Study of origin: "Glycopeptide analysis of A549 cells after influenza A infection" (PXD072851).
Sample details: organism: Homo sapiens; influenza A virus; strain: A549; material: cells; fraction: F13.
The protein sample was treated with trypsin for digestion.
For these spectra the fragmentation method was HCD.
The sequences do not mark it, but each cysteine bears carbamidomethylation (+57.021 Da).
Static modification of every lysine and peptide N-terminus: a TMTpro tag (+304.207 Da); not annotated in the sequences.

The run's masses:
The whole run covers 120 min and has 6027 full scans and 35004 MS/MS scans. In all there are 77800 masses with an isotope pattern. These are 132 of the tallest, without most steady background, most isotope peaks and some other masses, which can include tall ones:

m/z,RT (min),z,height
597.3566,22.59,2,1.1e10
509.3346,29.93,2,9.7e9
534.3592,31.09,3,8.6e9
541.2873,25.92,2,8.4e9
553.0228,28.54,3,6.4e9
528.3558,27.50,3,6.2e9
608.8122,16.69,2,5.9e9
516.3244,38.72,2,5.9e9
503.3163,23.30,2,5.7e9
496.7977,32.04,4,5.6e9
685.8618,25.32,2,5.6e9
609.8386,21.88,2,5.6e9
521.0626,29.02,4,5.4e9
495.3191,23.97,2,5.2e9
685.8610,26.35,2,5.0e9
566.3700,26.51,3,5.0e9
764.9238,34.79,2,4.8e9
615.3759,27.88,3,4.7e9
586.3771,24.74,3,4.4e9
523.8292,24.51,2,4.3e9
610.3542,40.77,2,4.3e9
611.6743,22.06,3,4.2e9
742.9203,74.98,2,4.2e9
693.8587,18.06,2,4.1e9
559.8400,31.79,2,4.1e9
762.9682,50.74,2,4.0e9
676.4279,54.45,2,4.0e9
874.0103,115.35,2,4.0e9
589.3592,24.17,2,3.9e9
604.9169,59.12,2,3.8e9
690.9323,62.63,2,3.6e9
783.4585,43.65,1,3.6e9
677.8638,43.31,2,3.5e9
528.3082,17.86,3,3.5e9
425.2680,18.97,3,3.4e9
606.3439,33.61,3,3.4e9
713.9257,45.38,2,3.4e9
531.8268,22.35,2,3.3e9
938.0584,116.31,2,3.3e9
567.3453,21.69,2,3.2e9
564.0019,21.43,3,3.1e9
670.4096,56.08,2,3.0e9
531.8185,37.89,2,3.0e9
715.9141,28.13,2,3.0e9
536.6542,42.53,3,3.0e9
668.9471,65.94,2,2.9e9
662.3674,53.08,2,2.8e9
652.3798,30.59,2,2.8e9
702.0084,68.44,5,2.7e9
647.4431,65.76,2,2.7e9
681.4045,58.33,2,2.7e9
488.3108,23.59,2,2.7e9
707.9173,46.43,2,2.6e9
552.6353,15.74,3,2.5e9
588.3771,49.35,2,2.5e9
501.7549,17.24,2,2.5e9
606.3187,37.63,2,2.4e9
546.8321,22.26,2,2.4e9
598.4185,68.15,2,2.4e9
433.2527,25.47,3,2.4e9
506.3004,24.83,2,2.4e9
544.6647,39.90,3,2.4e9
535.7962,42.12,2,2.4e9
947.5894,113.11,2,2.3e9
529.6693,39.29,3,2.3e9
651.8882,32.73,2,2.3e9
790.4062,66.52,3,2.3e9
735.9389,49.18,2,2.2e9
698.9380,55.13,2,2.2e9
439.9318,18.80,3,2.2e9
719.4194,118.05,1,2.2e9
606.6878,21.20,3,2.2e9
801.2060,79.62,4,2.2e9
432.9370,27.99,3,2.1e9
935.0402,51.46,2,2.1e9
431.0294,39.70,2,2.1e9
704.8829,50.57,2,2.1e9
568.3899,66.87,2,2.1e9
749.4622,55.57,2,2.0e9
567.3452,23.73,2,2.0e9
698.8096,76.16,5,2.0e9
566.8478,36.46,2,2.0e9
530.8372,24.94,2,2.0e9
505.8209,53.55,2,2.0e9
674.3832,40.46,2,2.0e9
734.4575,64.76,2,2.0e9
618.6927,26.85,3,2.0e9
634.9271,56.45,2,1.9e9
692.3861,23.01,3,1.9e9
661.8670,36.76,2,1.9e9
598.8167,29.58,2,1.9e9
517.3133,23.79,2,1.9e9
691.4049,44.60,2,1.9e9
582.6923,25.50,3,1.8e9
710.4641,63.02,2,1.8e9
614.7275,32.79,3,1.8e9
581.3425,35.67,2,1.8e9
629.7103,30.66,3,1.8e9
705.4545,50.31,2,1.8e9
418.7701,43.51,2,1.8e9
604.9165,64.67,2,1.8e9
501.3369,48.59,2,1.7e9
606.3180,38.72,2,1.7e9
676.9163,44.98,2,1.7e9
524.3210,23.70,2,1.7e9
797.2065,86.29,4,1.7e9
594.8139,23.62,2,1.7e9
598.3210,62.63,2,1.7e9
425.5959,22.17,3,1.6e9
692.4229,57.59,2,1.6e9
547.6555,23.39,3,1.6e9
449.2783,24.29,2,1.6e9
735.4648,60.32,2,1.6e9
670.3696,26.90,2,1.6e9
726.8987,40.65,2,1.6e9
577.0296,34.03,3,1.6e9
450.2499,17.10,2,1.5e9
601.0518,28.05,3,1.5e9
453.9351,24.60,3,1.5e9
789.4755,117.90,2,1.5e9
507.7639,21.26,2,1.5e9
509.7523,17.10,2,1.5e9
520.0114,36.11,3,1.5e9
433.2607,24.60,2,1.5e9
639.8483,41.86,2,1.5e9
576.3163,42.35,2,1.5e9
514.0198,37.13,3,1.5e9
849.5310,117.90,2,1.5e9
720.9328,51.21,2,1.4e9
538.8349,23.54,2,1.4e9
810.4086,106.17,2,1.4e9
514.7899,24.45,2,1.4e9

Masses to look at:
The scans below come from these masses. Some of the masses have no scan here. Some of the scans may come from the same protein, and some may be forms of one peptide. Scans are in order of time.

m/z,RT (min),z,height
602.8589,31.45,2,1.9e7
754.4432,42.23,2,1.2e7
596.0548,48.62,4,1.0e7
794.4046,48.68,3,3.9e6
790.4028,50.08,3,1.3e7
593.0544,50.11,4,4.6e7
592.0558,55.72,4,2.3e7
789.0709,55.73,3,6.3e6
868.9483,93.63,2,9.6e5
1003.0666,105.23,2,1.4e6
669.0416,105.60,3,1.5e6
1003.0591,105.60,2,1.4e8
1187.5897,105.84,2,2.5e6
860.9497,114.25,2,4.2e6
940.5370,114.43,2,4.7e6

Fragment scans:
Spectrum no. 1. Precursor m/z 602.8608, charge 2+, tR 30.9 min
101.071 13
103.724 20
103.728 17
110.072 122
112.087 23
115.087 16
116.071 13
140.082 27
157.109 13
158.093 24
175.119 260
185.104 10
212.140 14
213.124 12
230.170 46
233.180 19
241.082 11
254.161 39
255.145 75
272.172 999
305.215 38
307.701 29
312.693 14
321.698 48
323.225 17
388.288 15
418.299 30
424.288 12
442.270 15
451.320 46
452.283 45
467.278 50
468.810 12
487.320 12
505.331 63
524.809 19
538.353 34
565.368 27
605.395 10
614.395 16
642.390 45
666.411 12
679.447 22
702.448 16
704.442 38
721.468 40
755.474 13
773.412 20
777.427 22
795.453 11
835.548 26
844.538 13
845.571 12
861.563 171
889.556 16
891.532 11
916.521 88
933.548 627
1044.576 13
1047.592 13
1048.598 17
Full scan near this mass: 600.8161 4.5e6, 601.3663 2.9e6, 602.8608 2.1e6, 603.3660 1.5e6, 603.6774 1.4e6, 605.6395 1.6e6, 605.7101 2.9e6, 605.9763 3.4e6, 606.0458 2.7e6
Ion assignments: 175.119 is y1 | 272.172 is y2 | 452.283 is b1 | 565.368 is b2 | 721.468 is b3 | 933.548 is b5 | 467.278 is b5++ | 157.109 is y1-H2O | 158.093 is y1-NH3 | 254.161 is y2-H2O | 255.145 is y2-NH3 | 704.442 is b3-NH3 | 916.521 is b5-NH3 | 424.288 is a1 | 112.087 is imm R-NH3 | 305.215 is whole tag
Interpretation: FIRPDPR (high, 85%); else something else (very low, 15%)
Protein: FAS-associated factor 2 (FAF2, Q96CS3)

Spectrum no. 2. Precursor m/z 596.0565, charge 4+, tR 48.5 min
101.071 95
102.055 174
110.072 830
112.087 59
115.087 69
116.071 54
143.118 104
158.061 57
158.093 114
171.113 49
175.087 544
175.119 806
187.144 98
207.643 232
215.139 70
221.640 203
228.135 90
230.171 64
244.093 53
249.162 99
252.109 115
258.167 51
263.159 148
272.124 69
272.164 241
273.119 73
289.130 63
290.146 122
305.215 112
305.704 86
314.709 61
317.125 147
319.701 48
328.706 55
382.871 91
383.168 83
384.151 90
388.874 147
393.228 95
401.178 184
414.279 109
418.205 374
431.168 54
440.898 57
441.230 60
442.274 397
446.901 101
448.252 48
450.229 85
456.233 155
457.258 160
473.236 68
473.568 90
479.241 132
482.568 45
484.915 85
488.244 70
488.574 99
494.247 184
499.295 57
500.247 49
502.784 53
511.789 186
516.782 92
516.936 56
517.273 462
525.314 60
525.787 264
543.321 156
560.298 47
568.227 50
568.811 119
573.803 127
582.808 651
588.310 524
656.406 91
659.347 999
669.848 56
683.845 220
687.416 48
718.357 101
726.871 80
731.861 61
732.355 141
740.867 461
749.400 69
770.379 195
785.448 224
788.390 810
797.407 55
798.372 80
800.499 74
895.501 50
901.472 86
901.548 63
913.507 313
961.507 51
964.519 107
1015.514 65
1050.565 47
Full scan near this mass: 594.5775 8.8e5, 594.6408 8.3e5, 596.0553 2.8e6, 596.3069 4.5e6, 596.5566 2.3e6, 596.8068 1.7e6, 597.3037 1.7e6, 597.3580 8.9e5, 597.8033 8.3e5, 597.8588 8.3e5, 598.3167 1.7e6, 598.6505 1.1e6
Ion assignments: 175.119 is y1 | 290.146 is y2 | 418.205 is y3 | 517.273 is y4 | 588.310 is y5 | 659.347 is y6 | 788.390 is y7 | 901.472 is y8 | 1015.514 is y9 | 442.274 is b1 | 221.640 is b1++ | 543.321 is b2 | 272.164 is b2++ | 656.406 is b3 | 328.706 is b3++ | 785.448 is b4 | 393.228 is b4++ | 913.507 is b5 | 457.258 is b5++ | 1050.565 is b6 | 525.787 is b6++ | 582.808 is b7++ | 388.874 is b7+++ | 683.845 is b8++ | 456.233 is b8+++ | 740.867 is b9++ | 494.247 is b9+++ | 797.407 is b10++ | 158.093 is y1-NH3 | 273.119 is y2-NH3 | 401.178 is y3-NH3 | 500.247 is y4-NH3 | 770.379 is y7-H2O | 525.314 is b2-H2O | 263.159 is b2-H2O++ | 319.701 is b3-H2O++ | 895.501 is b5-H2O | 448.252 is b5-H2O++ | 516.782 is b6-H2O++ | 573.803 is b7-H2O++ | 731.861 is b9-H2O++ | 732.355 is b9-NH3++ | 414.279 is a1 | 143.118 is AV-CO internal | 171.113 is AV internal | 187.144 is TL-CO internal | 215.139 is TL internal | 228.135 is NI internal | 244.093 is QD internal | 252.109 is HN internal | 272.124 is EAA internal | 289.130 is NW(+15.99)-CO internal | 317.125 is NW(+15.99) internal | 431.168 is NW(+15.99)N internal | 568.227 is HNW(+15.99)N internal | 101.071 is imm Q | 102.055 is imm E | 110.072 is imm H | 112.087 is imm R-NH3 | 305.215 is whole tag
Interpretation: HTLEQHNW(+15.99)NIEAAVQDR (high, 90%)
Protein: FAS-associated factor 2 (FAF2, Q96CS3)

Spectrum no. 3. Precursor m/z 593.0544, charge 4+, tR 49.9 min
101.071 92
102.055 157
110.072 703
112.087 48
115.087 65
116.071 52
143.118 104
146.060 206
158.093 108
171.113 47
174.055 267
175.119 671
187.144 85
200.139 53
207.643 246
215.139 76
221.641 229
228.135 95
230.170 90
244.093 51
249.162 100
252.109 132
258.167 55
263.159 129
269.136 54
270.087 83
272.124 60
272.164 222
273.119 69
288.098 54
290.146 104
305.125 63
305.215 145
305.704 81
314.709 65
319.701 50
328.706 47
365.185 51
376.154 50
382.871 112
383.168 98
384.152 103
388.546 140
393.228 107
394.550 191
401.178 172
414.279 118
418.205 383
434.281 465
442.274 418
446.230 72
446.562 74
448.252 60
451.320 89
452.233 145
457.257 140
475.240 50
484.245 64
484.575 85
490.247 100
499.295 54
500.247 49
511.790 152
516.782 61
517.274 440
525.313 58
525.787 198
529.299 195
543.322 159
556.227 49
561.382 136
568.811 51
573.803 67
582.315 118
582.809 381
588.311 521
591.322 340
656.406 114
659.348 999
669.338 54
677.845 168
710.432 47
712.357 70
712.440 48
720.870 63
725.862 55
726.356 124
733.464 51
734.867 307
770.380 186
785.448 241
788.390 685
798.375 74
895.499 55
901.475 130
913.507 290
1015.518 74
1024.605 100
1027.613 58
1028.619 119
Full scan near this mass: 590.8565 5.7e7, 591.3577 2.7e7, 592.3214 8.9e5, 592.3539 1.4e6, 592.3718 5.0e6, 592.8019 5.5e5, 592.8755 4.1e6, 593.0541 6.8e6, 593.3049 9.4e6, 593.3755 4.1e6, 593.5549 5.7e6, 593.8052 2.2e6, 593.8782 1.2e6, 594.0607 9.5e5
Compared with scan 2, this peptide measures about 12.01 Da lighter. Recurring here: that scan's y2, y3, y4, y5, y6, y7, y8 and y9. Moved by the same mass, divided by the ion's charge: scan 2's b8++ to 677.845, b8+++ to 452.233, b9++ to 734.867, b9+++ to 490.247.
Ion assignments: 175.119 is y1 | 290.146 is y2 | 418.205 is y3 | 517.274 is y4 | 588.311 is y5 | 659.348 is y6 | 788.390 is y7 | 901.475 is y8 | 1015.518 is y9 | 442.274 is b1 | 221.641 is b1++ | 543.322 is b2 | 272.164 is b2++ | 656.406 is b3 | 328.706 is b3++ | 785.448 is b4 | 393.228 is b4++ | 913.507 is b5 | 457.257 is b5++ | 525.787 is b6++ | 582.809 is b7++ | 677.845 is b8++ | 452.233 is b8+++ | 734.867 is b9++ | 490.247 is b9+++ | 158.093 is y1-NH3 | 273.119 is y2-NH3 | 401.178 is y3-NH3 | 500.247 is y4-NH3 | 770.380 is y7-H2O | 525.313 is b2-H2O | 263.159 is b2-H2O++ | 319.701 is b3-H2O++ | 895.499 is b5-H2O | 448.252 is b5-H2O++ | 516.782 is b6-H2O++ | 573.803 is b7-H2O++ | 669.338 is b8-NH3++ | 725.862 is b9-H2O++ | 726.356 is b9-NH3++ | 414.279 is a1 | 143.118 is AV-CO internal | 171.113 is AV internal | 187.144 is TL-CO internal | 200.139 is NI-CO internal | 215.139 is TL internal | 228.135 is NI internal | 244.093 is QD internal | 252.109 is HN internal | 272.124 is EAA internal | 305.125 is NW(+3.99) internal | 556.227 is HNW(+3.99)N internal | 101.071 is imm Q | 102.055 is imm E | 110.072 is imm H | 112.087 is imm R-NH3 | 305.215 is whole tag
Interpretation: HTLEQHNW(+3.99)NIEAAVQDR (high, 90%)
Protein: FAS-associated factor 2 (FAF2, Q96CS3)

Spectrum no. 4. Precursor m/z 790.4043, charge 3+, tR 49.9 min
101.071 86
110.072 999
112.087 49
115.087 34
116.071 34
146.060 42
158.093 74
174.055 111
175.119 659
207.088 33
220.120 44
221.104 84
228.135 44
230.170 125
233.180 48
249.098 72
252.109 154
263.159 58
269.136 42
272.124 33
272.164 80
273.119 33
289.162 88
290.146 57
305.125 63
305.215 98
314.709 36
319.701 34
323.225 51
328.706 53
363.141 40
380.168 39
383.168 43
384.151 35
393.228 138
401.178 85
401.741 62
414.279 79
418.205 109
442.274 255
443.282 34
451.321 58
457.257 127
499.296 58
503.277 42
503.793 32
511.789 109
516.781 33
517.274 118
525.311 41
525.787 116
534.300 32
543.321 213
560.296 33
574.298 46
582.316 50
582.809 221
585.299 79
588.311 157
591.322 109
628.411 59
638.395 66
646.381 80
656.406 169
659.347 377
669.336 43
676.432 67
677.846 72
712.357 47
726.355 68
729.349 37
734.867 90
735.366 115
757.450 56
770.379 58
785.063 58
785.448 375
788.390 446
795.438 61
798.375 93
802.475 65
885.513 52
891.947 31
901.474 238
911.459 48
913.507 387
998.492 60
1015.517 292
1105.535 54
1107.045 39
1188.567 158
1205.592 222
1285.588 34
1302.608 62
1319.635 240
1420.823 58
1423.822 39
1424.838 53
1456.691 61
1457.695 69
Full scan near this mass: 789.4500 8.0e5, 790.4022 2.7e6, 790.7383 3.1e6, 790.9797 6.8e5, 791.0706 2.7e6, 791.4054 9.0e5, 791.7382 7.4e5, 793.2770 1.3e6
Same neutral mass as scan 3, at another charge and at about the same time. Shared peaks include that scan's y2, y3, y4, y5, y6, y7, y8 and y9.
Ion assignments: 175.119 is y1 | 290.146 is y2 | 418.205 is y3 | 517.274 is y4 | 588.311 is y5 | 659.347 is y6 | 788.390 is y7 | 901.474 is y8 | 1015.517 is y9 | 1205.592 is y10 | 1319.635 is y11 | 1456.691 is y12 | 442.274 is b1 | 543.321 is b2 | 272.164 is b2++ | 656.406 is b3 | 328.706 is b3++ | 785.448 is b4 | 393.228 is b4++ | 913.507 is b5 | 457.257 is b5++ | 525.787 is b6++ | 582.809 is b7++ | 677.846 is b8++ | 734.867 is b9++ | 158.093 is y1-NH3 | 273.119 is y2-NH3 | 401.178 is y3-NH3 | 770.379 is y7-H2O | 998.492 is y9-NH3 | 1188.567 is y10-NH3 | 1302.608 is y11-NH3 | 525.311 is b2-H2O | 263.159 is b2-H2O++ | 638.395 is b3-H2O | 319.701 is b3-H2O++ | 516.781 is b6-H2O++ | 574.298 is b7-NH3++ | 669.336 is b8-NH3++ | 726.355 is b9-NH3++ | 414.279 is a1 | 628.411 is a3 | 757.450 is a4 | 885.513 is a5 | 228.135 is NI internal | 252.109 is HN internal | 272.124 is EAA internal | 305.125 is NW(+3.99) internal | 380.168 is QHN internal | 101.071 is imm Q | 110.072 is imm H | 112.087 is imm R-NH3 | 305.215 is whole tag | 735.366 is b9++ M+1 | 1457.695 is y12 M+1
Interpretation: HTLEQHNW(+3.99)NIEAAVQDR (high, 90%)
Protein: FAS-associated factor 2 (FAF2, Q96CS3)

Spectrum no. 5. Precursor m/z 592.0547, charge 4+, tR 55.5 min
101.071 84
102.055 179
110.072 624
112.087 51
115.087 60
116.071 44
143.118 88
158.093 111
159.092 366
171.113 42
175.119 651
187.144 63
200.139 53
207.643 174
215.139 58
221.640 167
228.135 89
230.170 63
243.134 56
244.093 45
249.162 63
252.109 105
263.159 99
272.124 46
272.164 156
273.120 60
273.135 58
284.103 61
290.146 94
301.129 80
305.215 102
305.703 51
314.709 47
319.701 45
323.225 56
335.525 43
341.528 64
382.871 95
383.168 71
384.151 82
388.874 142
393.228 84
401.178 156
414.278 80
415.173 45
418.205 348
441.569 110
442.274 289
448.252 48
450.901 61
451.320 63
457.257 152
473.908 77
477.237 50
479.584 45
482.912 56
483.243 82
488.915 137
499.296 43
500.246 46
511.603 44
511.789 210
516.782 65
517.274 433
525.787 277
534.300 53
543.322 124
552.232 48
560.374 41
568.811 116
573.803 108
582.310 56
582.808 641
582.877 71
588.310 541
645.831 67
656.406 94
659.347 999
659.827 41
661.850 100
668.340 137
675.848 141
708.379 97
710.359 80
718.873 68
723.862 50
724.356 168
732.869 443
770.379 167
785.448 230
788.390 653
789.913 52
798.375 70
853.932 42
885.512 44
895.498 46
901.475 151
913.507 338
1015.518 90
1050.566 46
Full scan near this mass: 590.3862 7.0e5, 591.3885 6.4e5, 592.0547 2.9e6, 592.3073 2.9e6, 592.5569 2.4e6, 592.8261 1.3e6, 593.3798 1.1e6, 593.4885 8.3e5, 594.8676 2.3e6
Compared with scan 3, the neutral mass is about 4.00 Da lighter. Shared peaks include that scan's y2, y3, y4, y5, y6, y7, y8 and y9. Moved by the same mass, divided by the ion's charge: scan 3's b8++ to 675.848, b8+++ to 450.901, b9++ to 732.869, b9+++ to 488.915.
Ion assignments: 175.119 is y1 | 290.146 is y2 | 418.205 is y3 | 517.274 is y4 | 588.310 is y5 | 659.347 is y6 | 788.390 is y7 | 901.475 is y8 | 1015.518 is y9 | 442.274 is b1 | 221.640 is b1++ | 543.322 is b2 | 272.164 is b2++ | 656.406 is b3 | 785.448 is b4 | 393.228 is b4++ | 913.507 is b5 | 457.257 is b5++ | 1050.566 is b6 | 525.787 is b6++ | 582.808 is b7++ | 388.874 is b7+++ | 675.848 is b8++ | 450.901 is b8+++ | 732.869 is b9++ | 488.915 is b9+++ | 853.932 is b11++ | 158.093 is y1-NH3 | 273.120 is y2-NH3 | 401.178 is y3-NH3 | 500.246 is y4-NH3 | 770.379 is y7-H2O | 263.159 is b2-H2O++ | 319.701 is b3-H2O++ | 895.498 is b5-H2O | 448.252 is b5-H2O++ | 516.782 is b6-H2O++ | 573.803 is b7-H2O++ | 723.862 is b9-H2O++ | 724.356 is b9-NH3++ | 414.278 is a1 | 885.512 is a5 | 143.118 is AV-CO internal | 171.113 is AV internal | 187.144 is TL-CO internal | 200.139 is NI-CO internal | 215.139 is TL internal | 228.135 is NI internal | 243.134 is LE internal | 244.093 is QD internal | 252.109 is HN internal | 272.124 is EAA internal | 273.135 is NW-CO internal | 301.129 is NW internal | 415.173 is NWN internal | 552.232 is HNWN internal | 101.071 is imm Q | 102.055 is imm E | 110.072 is imm H | 112.087 is imm R-NH3 | 159.092 is imm W | 305.215 is whole tag
Interpretation: HTLEQHNWNIEAAVQDR (very high, 99%)
Protein: FAS-associated factor 2 (FAF2, Q96CS3)

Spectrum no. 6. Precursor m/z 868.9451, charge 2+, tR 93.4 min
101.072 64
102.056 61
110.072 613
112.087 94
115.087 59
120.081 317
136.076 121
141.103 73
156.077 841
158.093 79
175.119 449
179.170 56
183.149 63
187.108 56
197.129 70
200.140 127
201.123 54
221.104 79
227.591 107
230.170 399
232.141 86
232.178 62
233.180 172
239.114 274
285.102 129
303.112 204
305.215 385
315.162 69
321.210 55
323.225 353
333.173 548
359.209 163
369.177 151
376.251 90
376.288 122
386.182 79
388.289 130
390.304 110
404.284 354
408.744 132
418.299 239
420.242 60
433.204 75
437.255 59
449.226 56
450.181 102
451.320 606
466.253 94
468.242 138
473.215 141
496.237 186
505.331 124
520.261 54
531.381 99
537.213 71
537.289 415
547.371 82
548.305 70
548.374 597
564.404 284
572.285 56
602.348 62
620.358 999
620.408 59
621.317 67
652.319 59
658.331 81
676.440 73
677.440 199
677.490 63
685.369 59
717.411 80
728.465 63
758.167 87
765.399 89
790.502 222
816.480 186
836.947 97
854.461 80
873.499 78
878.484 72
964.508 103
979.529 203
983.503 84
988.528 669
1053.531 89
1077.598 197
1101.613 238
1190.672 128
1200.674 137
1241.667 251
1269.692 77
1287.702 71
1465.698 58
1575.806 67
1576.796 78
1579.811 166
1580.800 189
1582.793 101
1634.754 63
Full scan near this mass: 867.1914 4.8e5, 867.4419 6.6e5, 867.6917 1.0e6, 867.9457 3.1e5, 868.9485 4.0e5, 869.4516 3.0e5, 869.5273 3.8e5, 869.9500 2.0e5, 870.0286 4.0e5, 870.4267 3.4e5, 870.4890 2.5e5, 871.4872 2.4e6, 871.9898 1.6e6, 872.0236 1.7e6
Ion assignments: 156.077 is y1 | 303.112 is y2 | 450.181 is y3 | 537.213 is y4 | 404.284 is b1 | 505.331 is b2 | 620.358 is b3 | 717.411 is b4 | 816.480 is b5 | 873.499 is b6 | 988.528 is b7 | 1101.613 is b8 | 1200.674 is b9 | 1287.702 is b10 | 239.114 is y2-CH4SO | 285.102 is y2-H2O | 386.182 is y3-CH4SO | 473.215 is y4-CH4SO | 572.285 is y5-CH4SO | 685.369 is y6-CH4SO | 1053.531 is y10-CH4SO | 602.348 is b3-H2O | 1269.692 is b10-H2O | 376.288 is a1 | 836.947 is precursor-CH4SO++ | 369.177 is DPVG internal | 110.072 is imm H | 120.081 is imm F | 305.215 is whole tag
Interpretation: VTDPVGDIVSFM(+15.99)H (very high, 99%)
Protein: FAS-associated factor 2 (FAF2, Q96CS3)

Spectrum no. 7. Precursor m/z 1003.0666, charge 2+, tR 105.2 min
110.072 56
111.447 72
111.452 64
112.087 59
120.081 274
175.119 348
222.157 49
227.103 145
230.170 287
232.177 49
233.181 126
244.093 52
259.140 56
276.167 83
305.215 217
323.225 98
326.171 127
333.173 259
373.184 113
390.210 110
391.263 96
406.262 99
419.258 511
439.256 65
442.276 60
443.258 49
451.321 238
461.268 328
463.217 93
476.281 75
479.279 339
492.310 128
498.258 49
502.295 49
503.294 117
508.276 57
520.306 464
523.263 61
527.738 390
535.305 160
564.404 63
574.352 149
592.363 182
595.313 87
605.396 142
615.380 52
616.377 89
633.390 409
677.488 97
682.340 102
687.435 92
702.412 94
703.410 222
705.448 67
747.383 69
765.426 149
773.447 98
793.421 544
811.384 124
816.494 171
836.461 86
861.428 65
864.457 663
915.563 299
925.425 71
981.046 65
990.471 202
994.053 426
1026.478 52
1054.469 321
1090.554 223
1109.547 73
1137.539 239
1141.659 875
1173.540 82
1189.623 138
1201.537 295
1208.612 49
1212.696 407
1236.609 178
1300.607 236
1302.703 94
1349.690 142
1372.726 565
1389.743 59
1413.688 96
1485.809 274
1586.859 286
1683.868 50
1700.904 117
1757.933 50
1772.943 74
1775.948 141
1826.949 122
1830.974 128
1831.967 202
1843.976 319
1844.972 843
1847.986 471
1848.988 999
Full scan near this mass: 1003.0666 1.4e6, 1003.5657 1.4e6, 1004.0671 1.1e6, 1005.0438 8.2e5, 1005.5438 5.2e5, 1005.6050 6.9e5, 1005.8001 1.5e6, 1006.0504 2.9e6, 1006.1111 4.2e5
Ion assignments: 175.119 is y1 | 276.167 is y2 | 390.210 is y3 | 503.294 is y4 | 616.377 is y5 | 703.410 is y6 | 816.494 is y7 | 915.563 is y8 | 1141.659 is y10 | 1212.696 is y11 | 1372.726 is y12 | 1485.809 is y13 | 1586.859 is y14 | 419.258 is b1 | 520.306 is b2 | 633.390 is b3 | 793.421 is b4 | 864.457 is b5 | 1090.554 is b7 | 1189.623 is b8 | 1302.703 is b9 | 1389.743 is b10 | 259.140 is y2-NH3 | 373.184 is y3-NH3 | 502.295 is b2-H2O | 615.380 is b3-H2O | 391.263 is a1 | 492.310 is a2 | 605.396 is a3 | 765.426 is a4 | 836.461 is a5 | 994.053 is precursor-H2O++ | 227.103 is PE internal | 326.171 is PEV internal | 439.256 is PEVI internal | 112.087 is imm R-NH3 | 305.215 is whole tag
Interpretation: NTLCAPEVISLINTR (high, 90%)
Protein: FAS-associated factor 2 (FAF2, Q96CS3)

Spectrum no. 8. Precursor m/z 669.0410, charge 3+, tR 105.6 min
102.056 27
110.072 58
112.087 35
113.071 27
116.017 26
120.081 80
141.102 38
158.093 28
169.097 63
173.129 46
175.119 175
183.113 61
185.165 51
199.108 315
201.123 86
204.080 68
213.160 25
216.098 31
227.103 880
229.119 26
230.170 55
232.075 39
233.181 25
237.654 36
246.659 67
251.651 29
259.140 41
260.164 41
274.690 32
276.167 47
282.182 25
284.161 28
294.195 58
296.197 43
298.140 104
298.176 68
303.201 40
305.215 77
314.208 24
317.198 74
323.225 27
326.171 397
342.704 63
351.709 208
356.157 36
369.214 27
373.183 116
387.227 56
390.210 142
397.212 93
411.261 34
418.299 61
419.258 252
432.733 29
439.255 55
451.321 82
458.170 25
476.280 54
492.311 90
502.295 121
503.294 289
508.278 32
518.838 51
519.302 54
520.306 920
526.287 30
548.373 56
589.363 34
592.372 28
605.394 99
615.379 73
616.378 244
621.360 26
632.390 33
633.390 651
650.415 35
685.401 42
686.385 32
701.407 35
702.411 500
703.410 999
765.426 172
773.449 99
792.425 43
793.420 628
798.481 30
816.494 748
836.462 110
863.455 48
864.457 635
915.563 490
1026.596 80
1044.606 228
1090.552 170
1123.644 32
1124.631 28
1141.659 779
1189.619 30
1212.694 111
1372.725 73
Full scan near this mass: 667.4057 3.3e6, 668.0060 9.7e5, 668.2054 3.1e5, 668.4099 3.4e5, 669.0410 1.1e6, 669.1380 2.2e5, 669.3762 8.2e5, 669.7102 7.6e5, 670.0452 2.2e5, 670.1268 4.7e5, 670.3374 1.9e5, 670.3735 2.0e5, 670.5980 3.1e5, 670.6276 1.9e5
Same neutral mass as scan 7, in a different charge state and at about the same time. Recurring here: that scan's y4, y5, y6, y7, y8, y10, y11 and y12.
Ion assignments: 175.119 is y1 | 276.167 is y2 | 390.210 is y3 | 503.294 is y4 | 616.378 is y5 | 703.410 is y6 | 816.494 is y7 | 915.563 is y8 | 1044.606 is y9 | 1141.659 is y10 | 1212.694 is y11 | 1372.725 is y12 | 419.258 is b1 | 520.306 is b2 | 633.390 is b3 | 793.420 is b4 | 864.457 is b5 | 1090.552 is b7 | 1189.619 is b8 | 158.093 is y1-NH3 | 259.140 is y2-NH3 | 373.183 is y3-NH3 | 685.401 is y6-H2O | 686.385 is y6-NH3 | 798.481 is y7-H2O | 1026.596 is y9-H2O | 1123.644 is y10-H2O | 1124.631 is y10-NH3 | 502.295 is b2-H2O | 615.379 is b3-H2O | 492.311 is a2 | 605.394 is a3 | 765.426 is a4 | 836.462 is a5 | 141.102 is AP-CO internal | 169.097 is AP internal | 173.129 is IS-CO internal | 183.113 is IS-H2O internal | 185.165 is VI-CO internal | 199.108 is PE-CO internal | 201.123 is IS internal | 204.080 is CA-CO internal | 213.160 is VI internal | 216.098 is NT internal | 227.103 is PE internal | 229.119 is EV internal | 232.075 is CA internal | 296.197 is ISL-H2O internal | 298.140 is APE internal | 314.208 is ISL internal | 326.171 is PEV internal | 439.255 is PEVI internal | 458.170 is CAPE internal | 526.287 is PEVIS internal | 102.056 is imm E | 112.087 is imm R-NH3 | 305.215 is whole tag
Interpretation: NTLCAPEVISLINTR (very high, 99%)
Protein: FAS-associated factor 2 (FAF2, Q96CS3)

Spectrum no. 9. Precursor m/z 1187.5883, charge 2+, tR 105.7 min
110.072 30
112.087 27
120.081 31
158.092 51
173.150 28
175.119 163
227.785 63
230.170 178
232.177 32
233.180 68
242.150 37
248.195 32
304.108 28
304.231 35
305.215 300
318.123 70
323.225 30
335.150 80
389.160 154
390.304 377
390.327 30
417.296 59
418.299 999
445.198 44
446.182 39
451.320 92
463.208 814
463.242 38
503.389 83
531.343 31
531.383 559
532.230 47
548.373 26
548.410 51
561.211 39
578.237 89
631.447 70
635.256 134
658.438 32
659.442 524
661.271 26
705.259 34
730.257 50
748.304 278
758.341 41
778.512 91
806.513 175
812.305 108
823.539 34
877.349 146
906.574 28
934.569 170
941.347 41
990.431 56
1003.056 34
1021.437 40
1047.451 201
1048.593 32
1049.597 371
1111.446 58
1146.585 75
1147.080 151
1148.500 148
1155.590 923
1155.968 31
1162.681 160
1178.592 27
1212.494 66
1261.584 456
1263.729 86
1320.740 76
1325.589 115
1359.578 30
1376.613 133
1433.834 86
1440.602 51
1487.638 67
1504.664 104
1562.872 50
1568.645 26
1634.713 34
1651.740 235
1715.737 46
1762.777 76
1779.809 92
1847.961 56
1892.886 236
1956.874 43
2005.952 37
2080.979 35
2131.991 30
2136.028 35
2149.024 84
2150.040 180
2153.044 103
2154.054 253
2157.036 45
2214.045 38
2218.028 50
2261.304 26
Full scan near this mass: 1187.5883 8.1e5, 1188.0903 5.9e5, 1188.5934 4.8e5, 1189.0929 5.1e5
Ion assignments: 175.119 is y1 | 335.150 is y2 | 463.208 is y3 | 578.237 is y4 | 812.305 is y6 | 941.347 is y7 | 1111.446 is y9 | 1212.494 is y10 | 1325.589 is y11 | 1440.602 is y12 | 1715.737 is y14 | 1956.874 is y16 | 418.299 is b1 | 531.383 is b2 | 659.442 is b3 | 806.513 is b4 | 934.569 is b5 | 1049.597 is b6 | 1162.681 is b7 | 1263.729 is b8 | 1320.740 is b9 | 1433.834 is b10 | 1562.872 is b11 | 158.092 is y1-NH3 | 318.123 is y2-NH3 | 445.198 is y3-H2O | 446.182 is y3-NH3 | 561.211 is y4-NH3 | 661.271 is y5-CH4SO | 748.304 is y6-CH4SO | 877.349 is y7-CH4SO | 990.431 is y8-CH4SO | 1047.451 is y9-CH4SO | 1148.500 is y10-CH4SO | 1261.584 is y11-CH4SO | 1376.613 is y12-CH4SO | 1504.664 is y13-CH4SO | 1651.740 is y14-CH4SO | 1779.809 is y15-CH4SO | 1892.886 is y16-CH4SO | 1847.961 is b14-CH4SO | 390.304 is a1 | 503.389 is a2 | 631.447 is a3 | 778.512 is a4 | 906.574 is a5 | 1155.590 is precursor-CH4SO++ | 1178.592 is precursor-H2O++ | 242.150 is LQ internal | 112.087 is imm R-NH3 | 120.081 is imm F | 305.215 is whole tag
Interpretation: LLQFQDLTGIESM(+15.99)DQCR (very high, 99%)
Protein: FAS-associated factor 2 (FAF2, Q96CS3)

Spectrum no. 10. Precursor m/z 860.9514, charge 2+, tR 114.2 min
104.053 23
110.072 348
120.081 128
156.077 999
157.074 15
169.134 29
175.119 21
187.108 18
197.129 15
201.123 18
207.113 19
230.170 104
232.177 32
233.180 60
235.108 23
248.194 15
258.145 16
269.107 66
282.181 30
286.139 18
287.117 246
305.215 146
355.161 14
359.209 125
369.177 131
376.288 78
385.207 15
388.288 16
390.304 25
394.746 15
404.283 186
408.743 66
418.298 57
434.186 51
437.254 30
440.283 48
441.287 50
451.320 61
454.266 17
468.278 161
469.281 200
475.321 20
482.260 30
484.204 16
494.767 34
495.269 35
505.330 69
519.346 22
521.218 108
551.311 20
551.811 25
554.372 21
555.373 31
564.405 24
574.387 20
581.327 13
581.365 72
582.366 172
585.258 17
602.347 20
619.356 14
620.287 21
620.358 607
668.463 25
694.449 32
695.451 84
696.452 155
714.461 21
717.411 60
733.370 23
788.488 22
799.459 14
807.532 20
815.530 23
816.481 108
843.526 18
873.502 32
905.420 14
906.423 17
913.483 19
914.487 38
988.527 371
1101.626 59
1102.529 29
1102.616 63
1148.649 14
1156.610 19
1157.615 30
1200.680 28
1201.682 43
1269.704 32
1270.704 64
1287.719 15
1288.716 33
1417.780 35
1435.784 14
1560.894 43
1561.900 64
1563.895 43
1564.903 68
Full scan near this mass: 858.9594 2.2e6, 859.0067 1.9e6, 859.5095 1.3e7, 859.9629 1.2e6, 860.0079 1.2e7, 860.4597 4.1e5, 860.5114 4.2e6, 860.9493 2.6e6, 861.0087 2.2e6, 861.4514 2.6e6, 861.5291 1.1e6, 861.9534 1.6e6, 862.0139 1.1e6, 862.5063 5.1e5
Compared with scan 6, the neutral mass is about 15.99 Da lighter. Shared peaks include scan 6's b3, b4, b5, b6, b7, b9, b10 and y1. Shifted by that mass: that scan's y2 to 287.117, y3 to 434.186, y4 to 521.218.
Ion assignments: 156.077 is y1 | 287.117 is y2 | 434.186 is y3 | 521.218 is y4 | 620.287 is y5 | 733.370 is y6 | 905.420 is y8 | 404.283 is b1 | 505.330 is b2 | 620.358 is b3 | 717.411 is b4 | 816.481 is b5 | 873.502 is b6 | 988.527 is b7 | 1200.680 is b9 | 1287.719 is b10 | 269.107 is y2-H2O | 602.347 is b3-H2O | 1269.704 is b10-H2O | 376.288 is a1 | 788.488 is a5 | 169.134 is PV-CO internal | 187.108 is VS internal | 197.129 is PV internal | 207.113 is SF-CO internal | 235.108 is SF internal | 286.139 is GDI internal | 369.177 is DPVG internal | 385.207 is VGDI internal | 482.260 is PVGDI internal | 581.327 is PVGDIV internal | 104.053 is imm M | 110.072 is imm H | 120.081 is imm F | 305.215 is whole tag
Interpretation: VTDPVGDIVSFMH (very high, 99%)
Protein: FAS-associated factor 2 (FAF2, Q96CS3)

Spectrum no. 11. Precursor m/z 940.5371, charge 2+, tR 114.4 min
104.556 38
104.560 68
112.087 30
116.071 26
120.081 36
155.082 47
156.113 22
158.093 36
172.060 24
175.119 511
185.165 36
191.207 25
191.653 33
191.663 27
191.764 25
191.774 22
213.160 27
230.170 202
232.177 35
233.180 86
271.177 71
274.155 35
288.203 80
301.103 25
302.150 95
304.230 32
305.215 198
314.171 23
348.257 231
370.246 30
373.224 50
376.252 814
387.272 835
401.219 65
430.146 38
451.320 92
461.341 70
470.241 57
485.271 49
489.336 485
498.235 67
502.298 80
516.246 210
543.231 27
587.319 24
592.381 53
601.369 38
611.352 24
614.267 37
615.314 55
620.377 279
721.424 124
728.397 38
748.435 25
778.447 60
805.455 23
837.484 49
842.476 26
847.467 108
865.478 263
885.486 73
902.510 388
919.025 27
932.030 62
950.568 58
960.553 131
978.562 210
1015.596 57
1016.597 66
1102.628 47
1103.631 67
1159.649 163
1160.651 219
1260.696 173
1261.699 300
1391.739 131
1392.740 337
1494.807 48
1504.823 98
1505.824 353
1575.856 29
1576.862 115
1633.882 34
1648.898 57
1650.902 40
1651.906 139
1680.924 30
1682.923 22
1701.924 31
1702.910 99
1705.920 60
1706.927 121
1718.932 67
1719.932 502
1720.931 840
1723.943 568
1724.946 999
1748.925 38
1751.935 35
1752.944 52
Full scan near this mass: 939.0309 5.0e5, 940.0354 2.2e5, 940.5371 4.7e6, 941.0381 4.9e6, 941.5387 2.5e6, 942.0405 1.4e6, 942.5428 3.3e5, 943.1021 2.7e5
Ion assignments: 175.119 is y1 | 288.203 is y2 | 387.272 is y3 | 502.298 is y4 | 601.369 is y5 | 748.435 is y6 | 805.455 is y7 | 902.510 is y8 | 1015.596 is y9 | 1102.628 is y10 | 1159.649 is y11 | 1260.696 is y12 | 1391.739 is y13 | 1504.823 is y14 | 376.252 is b1 | 489.336 is b2 | 620.377 is b3 | 721.424 is b4 | 778.447 is b5 | 865.478 is b6 | 978.562 is b7 | 158.093 is y1-NH3 | 271.177 is y2-NH3 | 370.246 is y3-NH3 | 485.271 is y4-NH3 | 885.486 is y8-NH3 | 847.467 is b6-H2O | 960.553 is b7-H2O | 1261.699 is b10-H2O | 348.257 is a1 | 461.341 is a2 | 592.381 is a3 | 837.484 is a6 | 950.568 is a7 | 932.030 is precursor-NH3++ | 155.082 is PG internal | 185.165 is VI-CO internal | 213.160 is VI internal | 302.150 is PGF internal | 314.171 is VDV internal | 401.219 is PGFV internal | 516.246 is PGFVD internal | 615.314 is PGFVDV internal | 112.087 is imm R-NH3 | 120.081 is imm F | 305.215 is whole tag | 1016.597 is y9 M+1 | 1160.651 is y11 M+1
Interpretation: ALMTGSLPGFVDVIR (very high, 99%)
Protein: GPI ethanolamine phosphate transferase 2, catalytic subunit (PIGG, Q5H8A4)

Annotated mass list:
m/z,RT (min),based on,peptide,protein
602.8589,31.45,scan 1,FIRPDPR,FAF2
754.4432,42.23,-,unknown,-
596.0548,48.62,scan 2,HTLEQHNW(+15.99)NIEAAVQDR,FAF2
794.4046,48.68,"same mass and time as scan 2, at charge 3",HTLEQHNW(+15.99)NIEAAVQDR,FAF2
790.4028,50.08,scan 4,HTLEQHNW(+3.99)NIEAAVQDR,FAF2
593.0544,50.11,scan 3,HTLEQHNW(+3.99)NIEAAVQDR,FAF2
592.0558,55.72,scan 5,HTLEQHNWNIEAAVQDR,FAF2
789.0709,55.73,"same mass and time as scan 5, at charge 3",HTLEQHNWNIEAAVQDR,FAF2
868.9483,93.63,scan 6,VTDPVGDIVSFM(+15.99)H,FAF2
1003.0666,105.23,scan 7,NTLCAPEVISLINTR,FAF2
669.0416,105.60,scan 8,NTLCAPEVISLINTR,FAF2
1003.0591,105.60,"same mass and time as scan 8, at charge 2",NTLCAPEVISLINTR,FAF2
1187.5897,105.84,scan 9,LLQFQDLTGIESM(+15.99)DQCR,FAF2
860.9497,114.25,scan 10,VTDPVGDIVSFMH,FAF2
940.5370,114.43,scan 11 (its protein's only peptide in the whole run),ALMTGSLPGFVDVIR,PIGG (rests on one peptide)

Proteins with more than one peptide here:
- Scans 1, 2, 3, 4, 5, 6, 7, 8, 9 and 10: 5 peptides of FAS-associated factor 2 (FAF2, Q96CS3). These scans cover residues 17-50, 120-126, 129-141 and 191-205 of its 445 residues.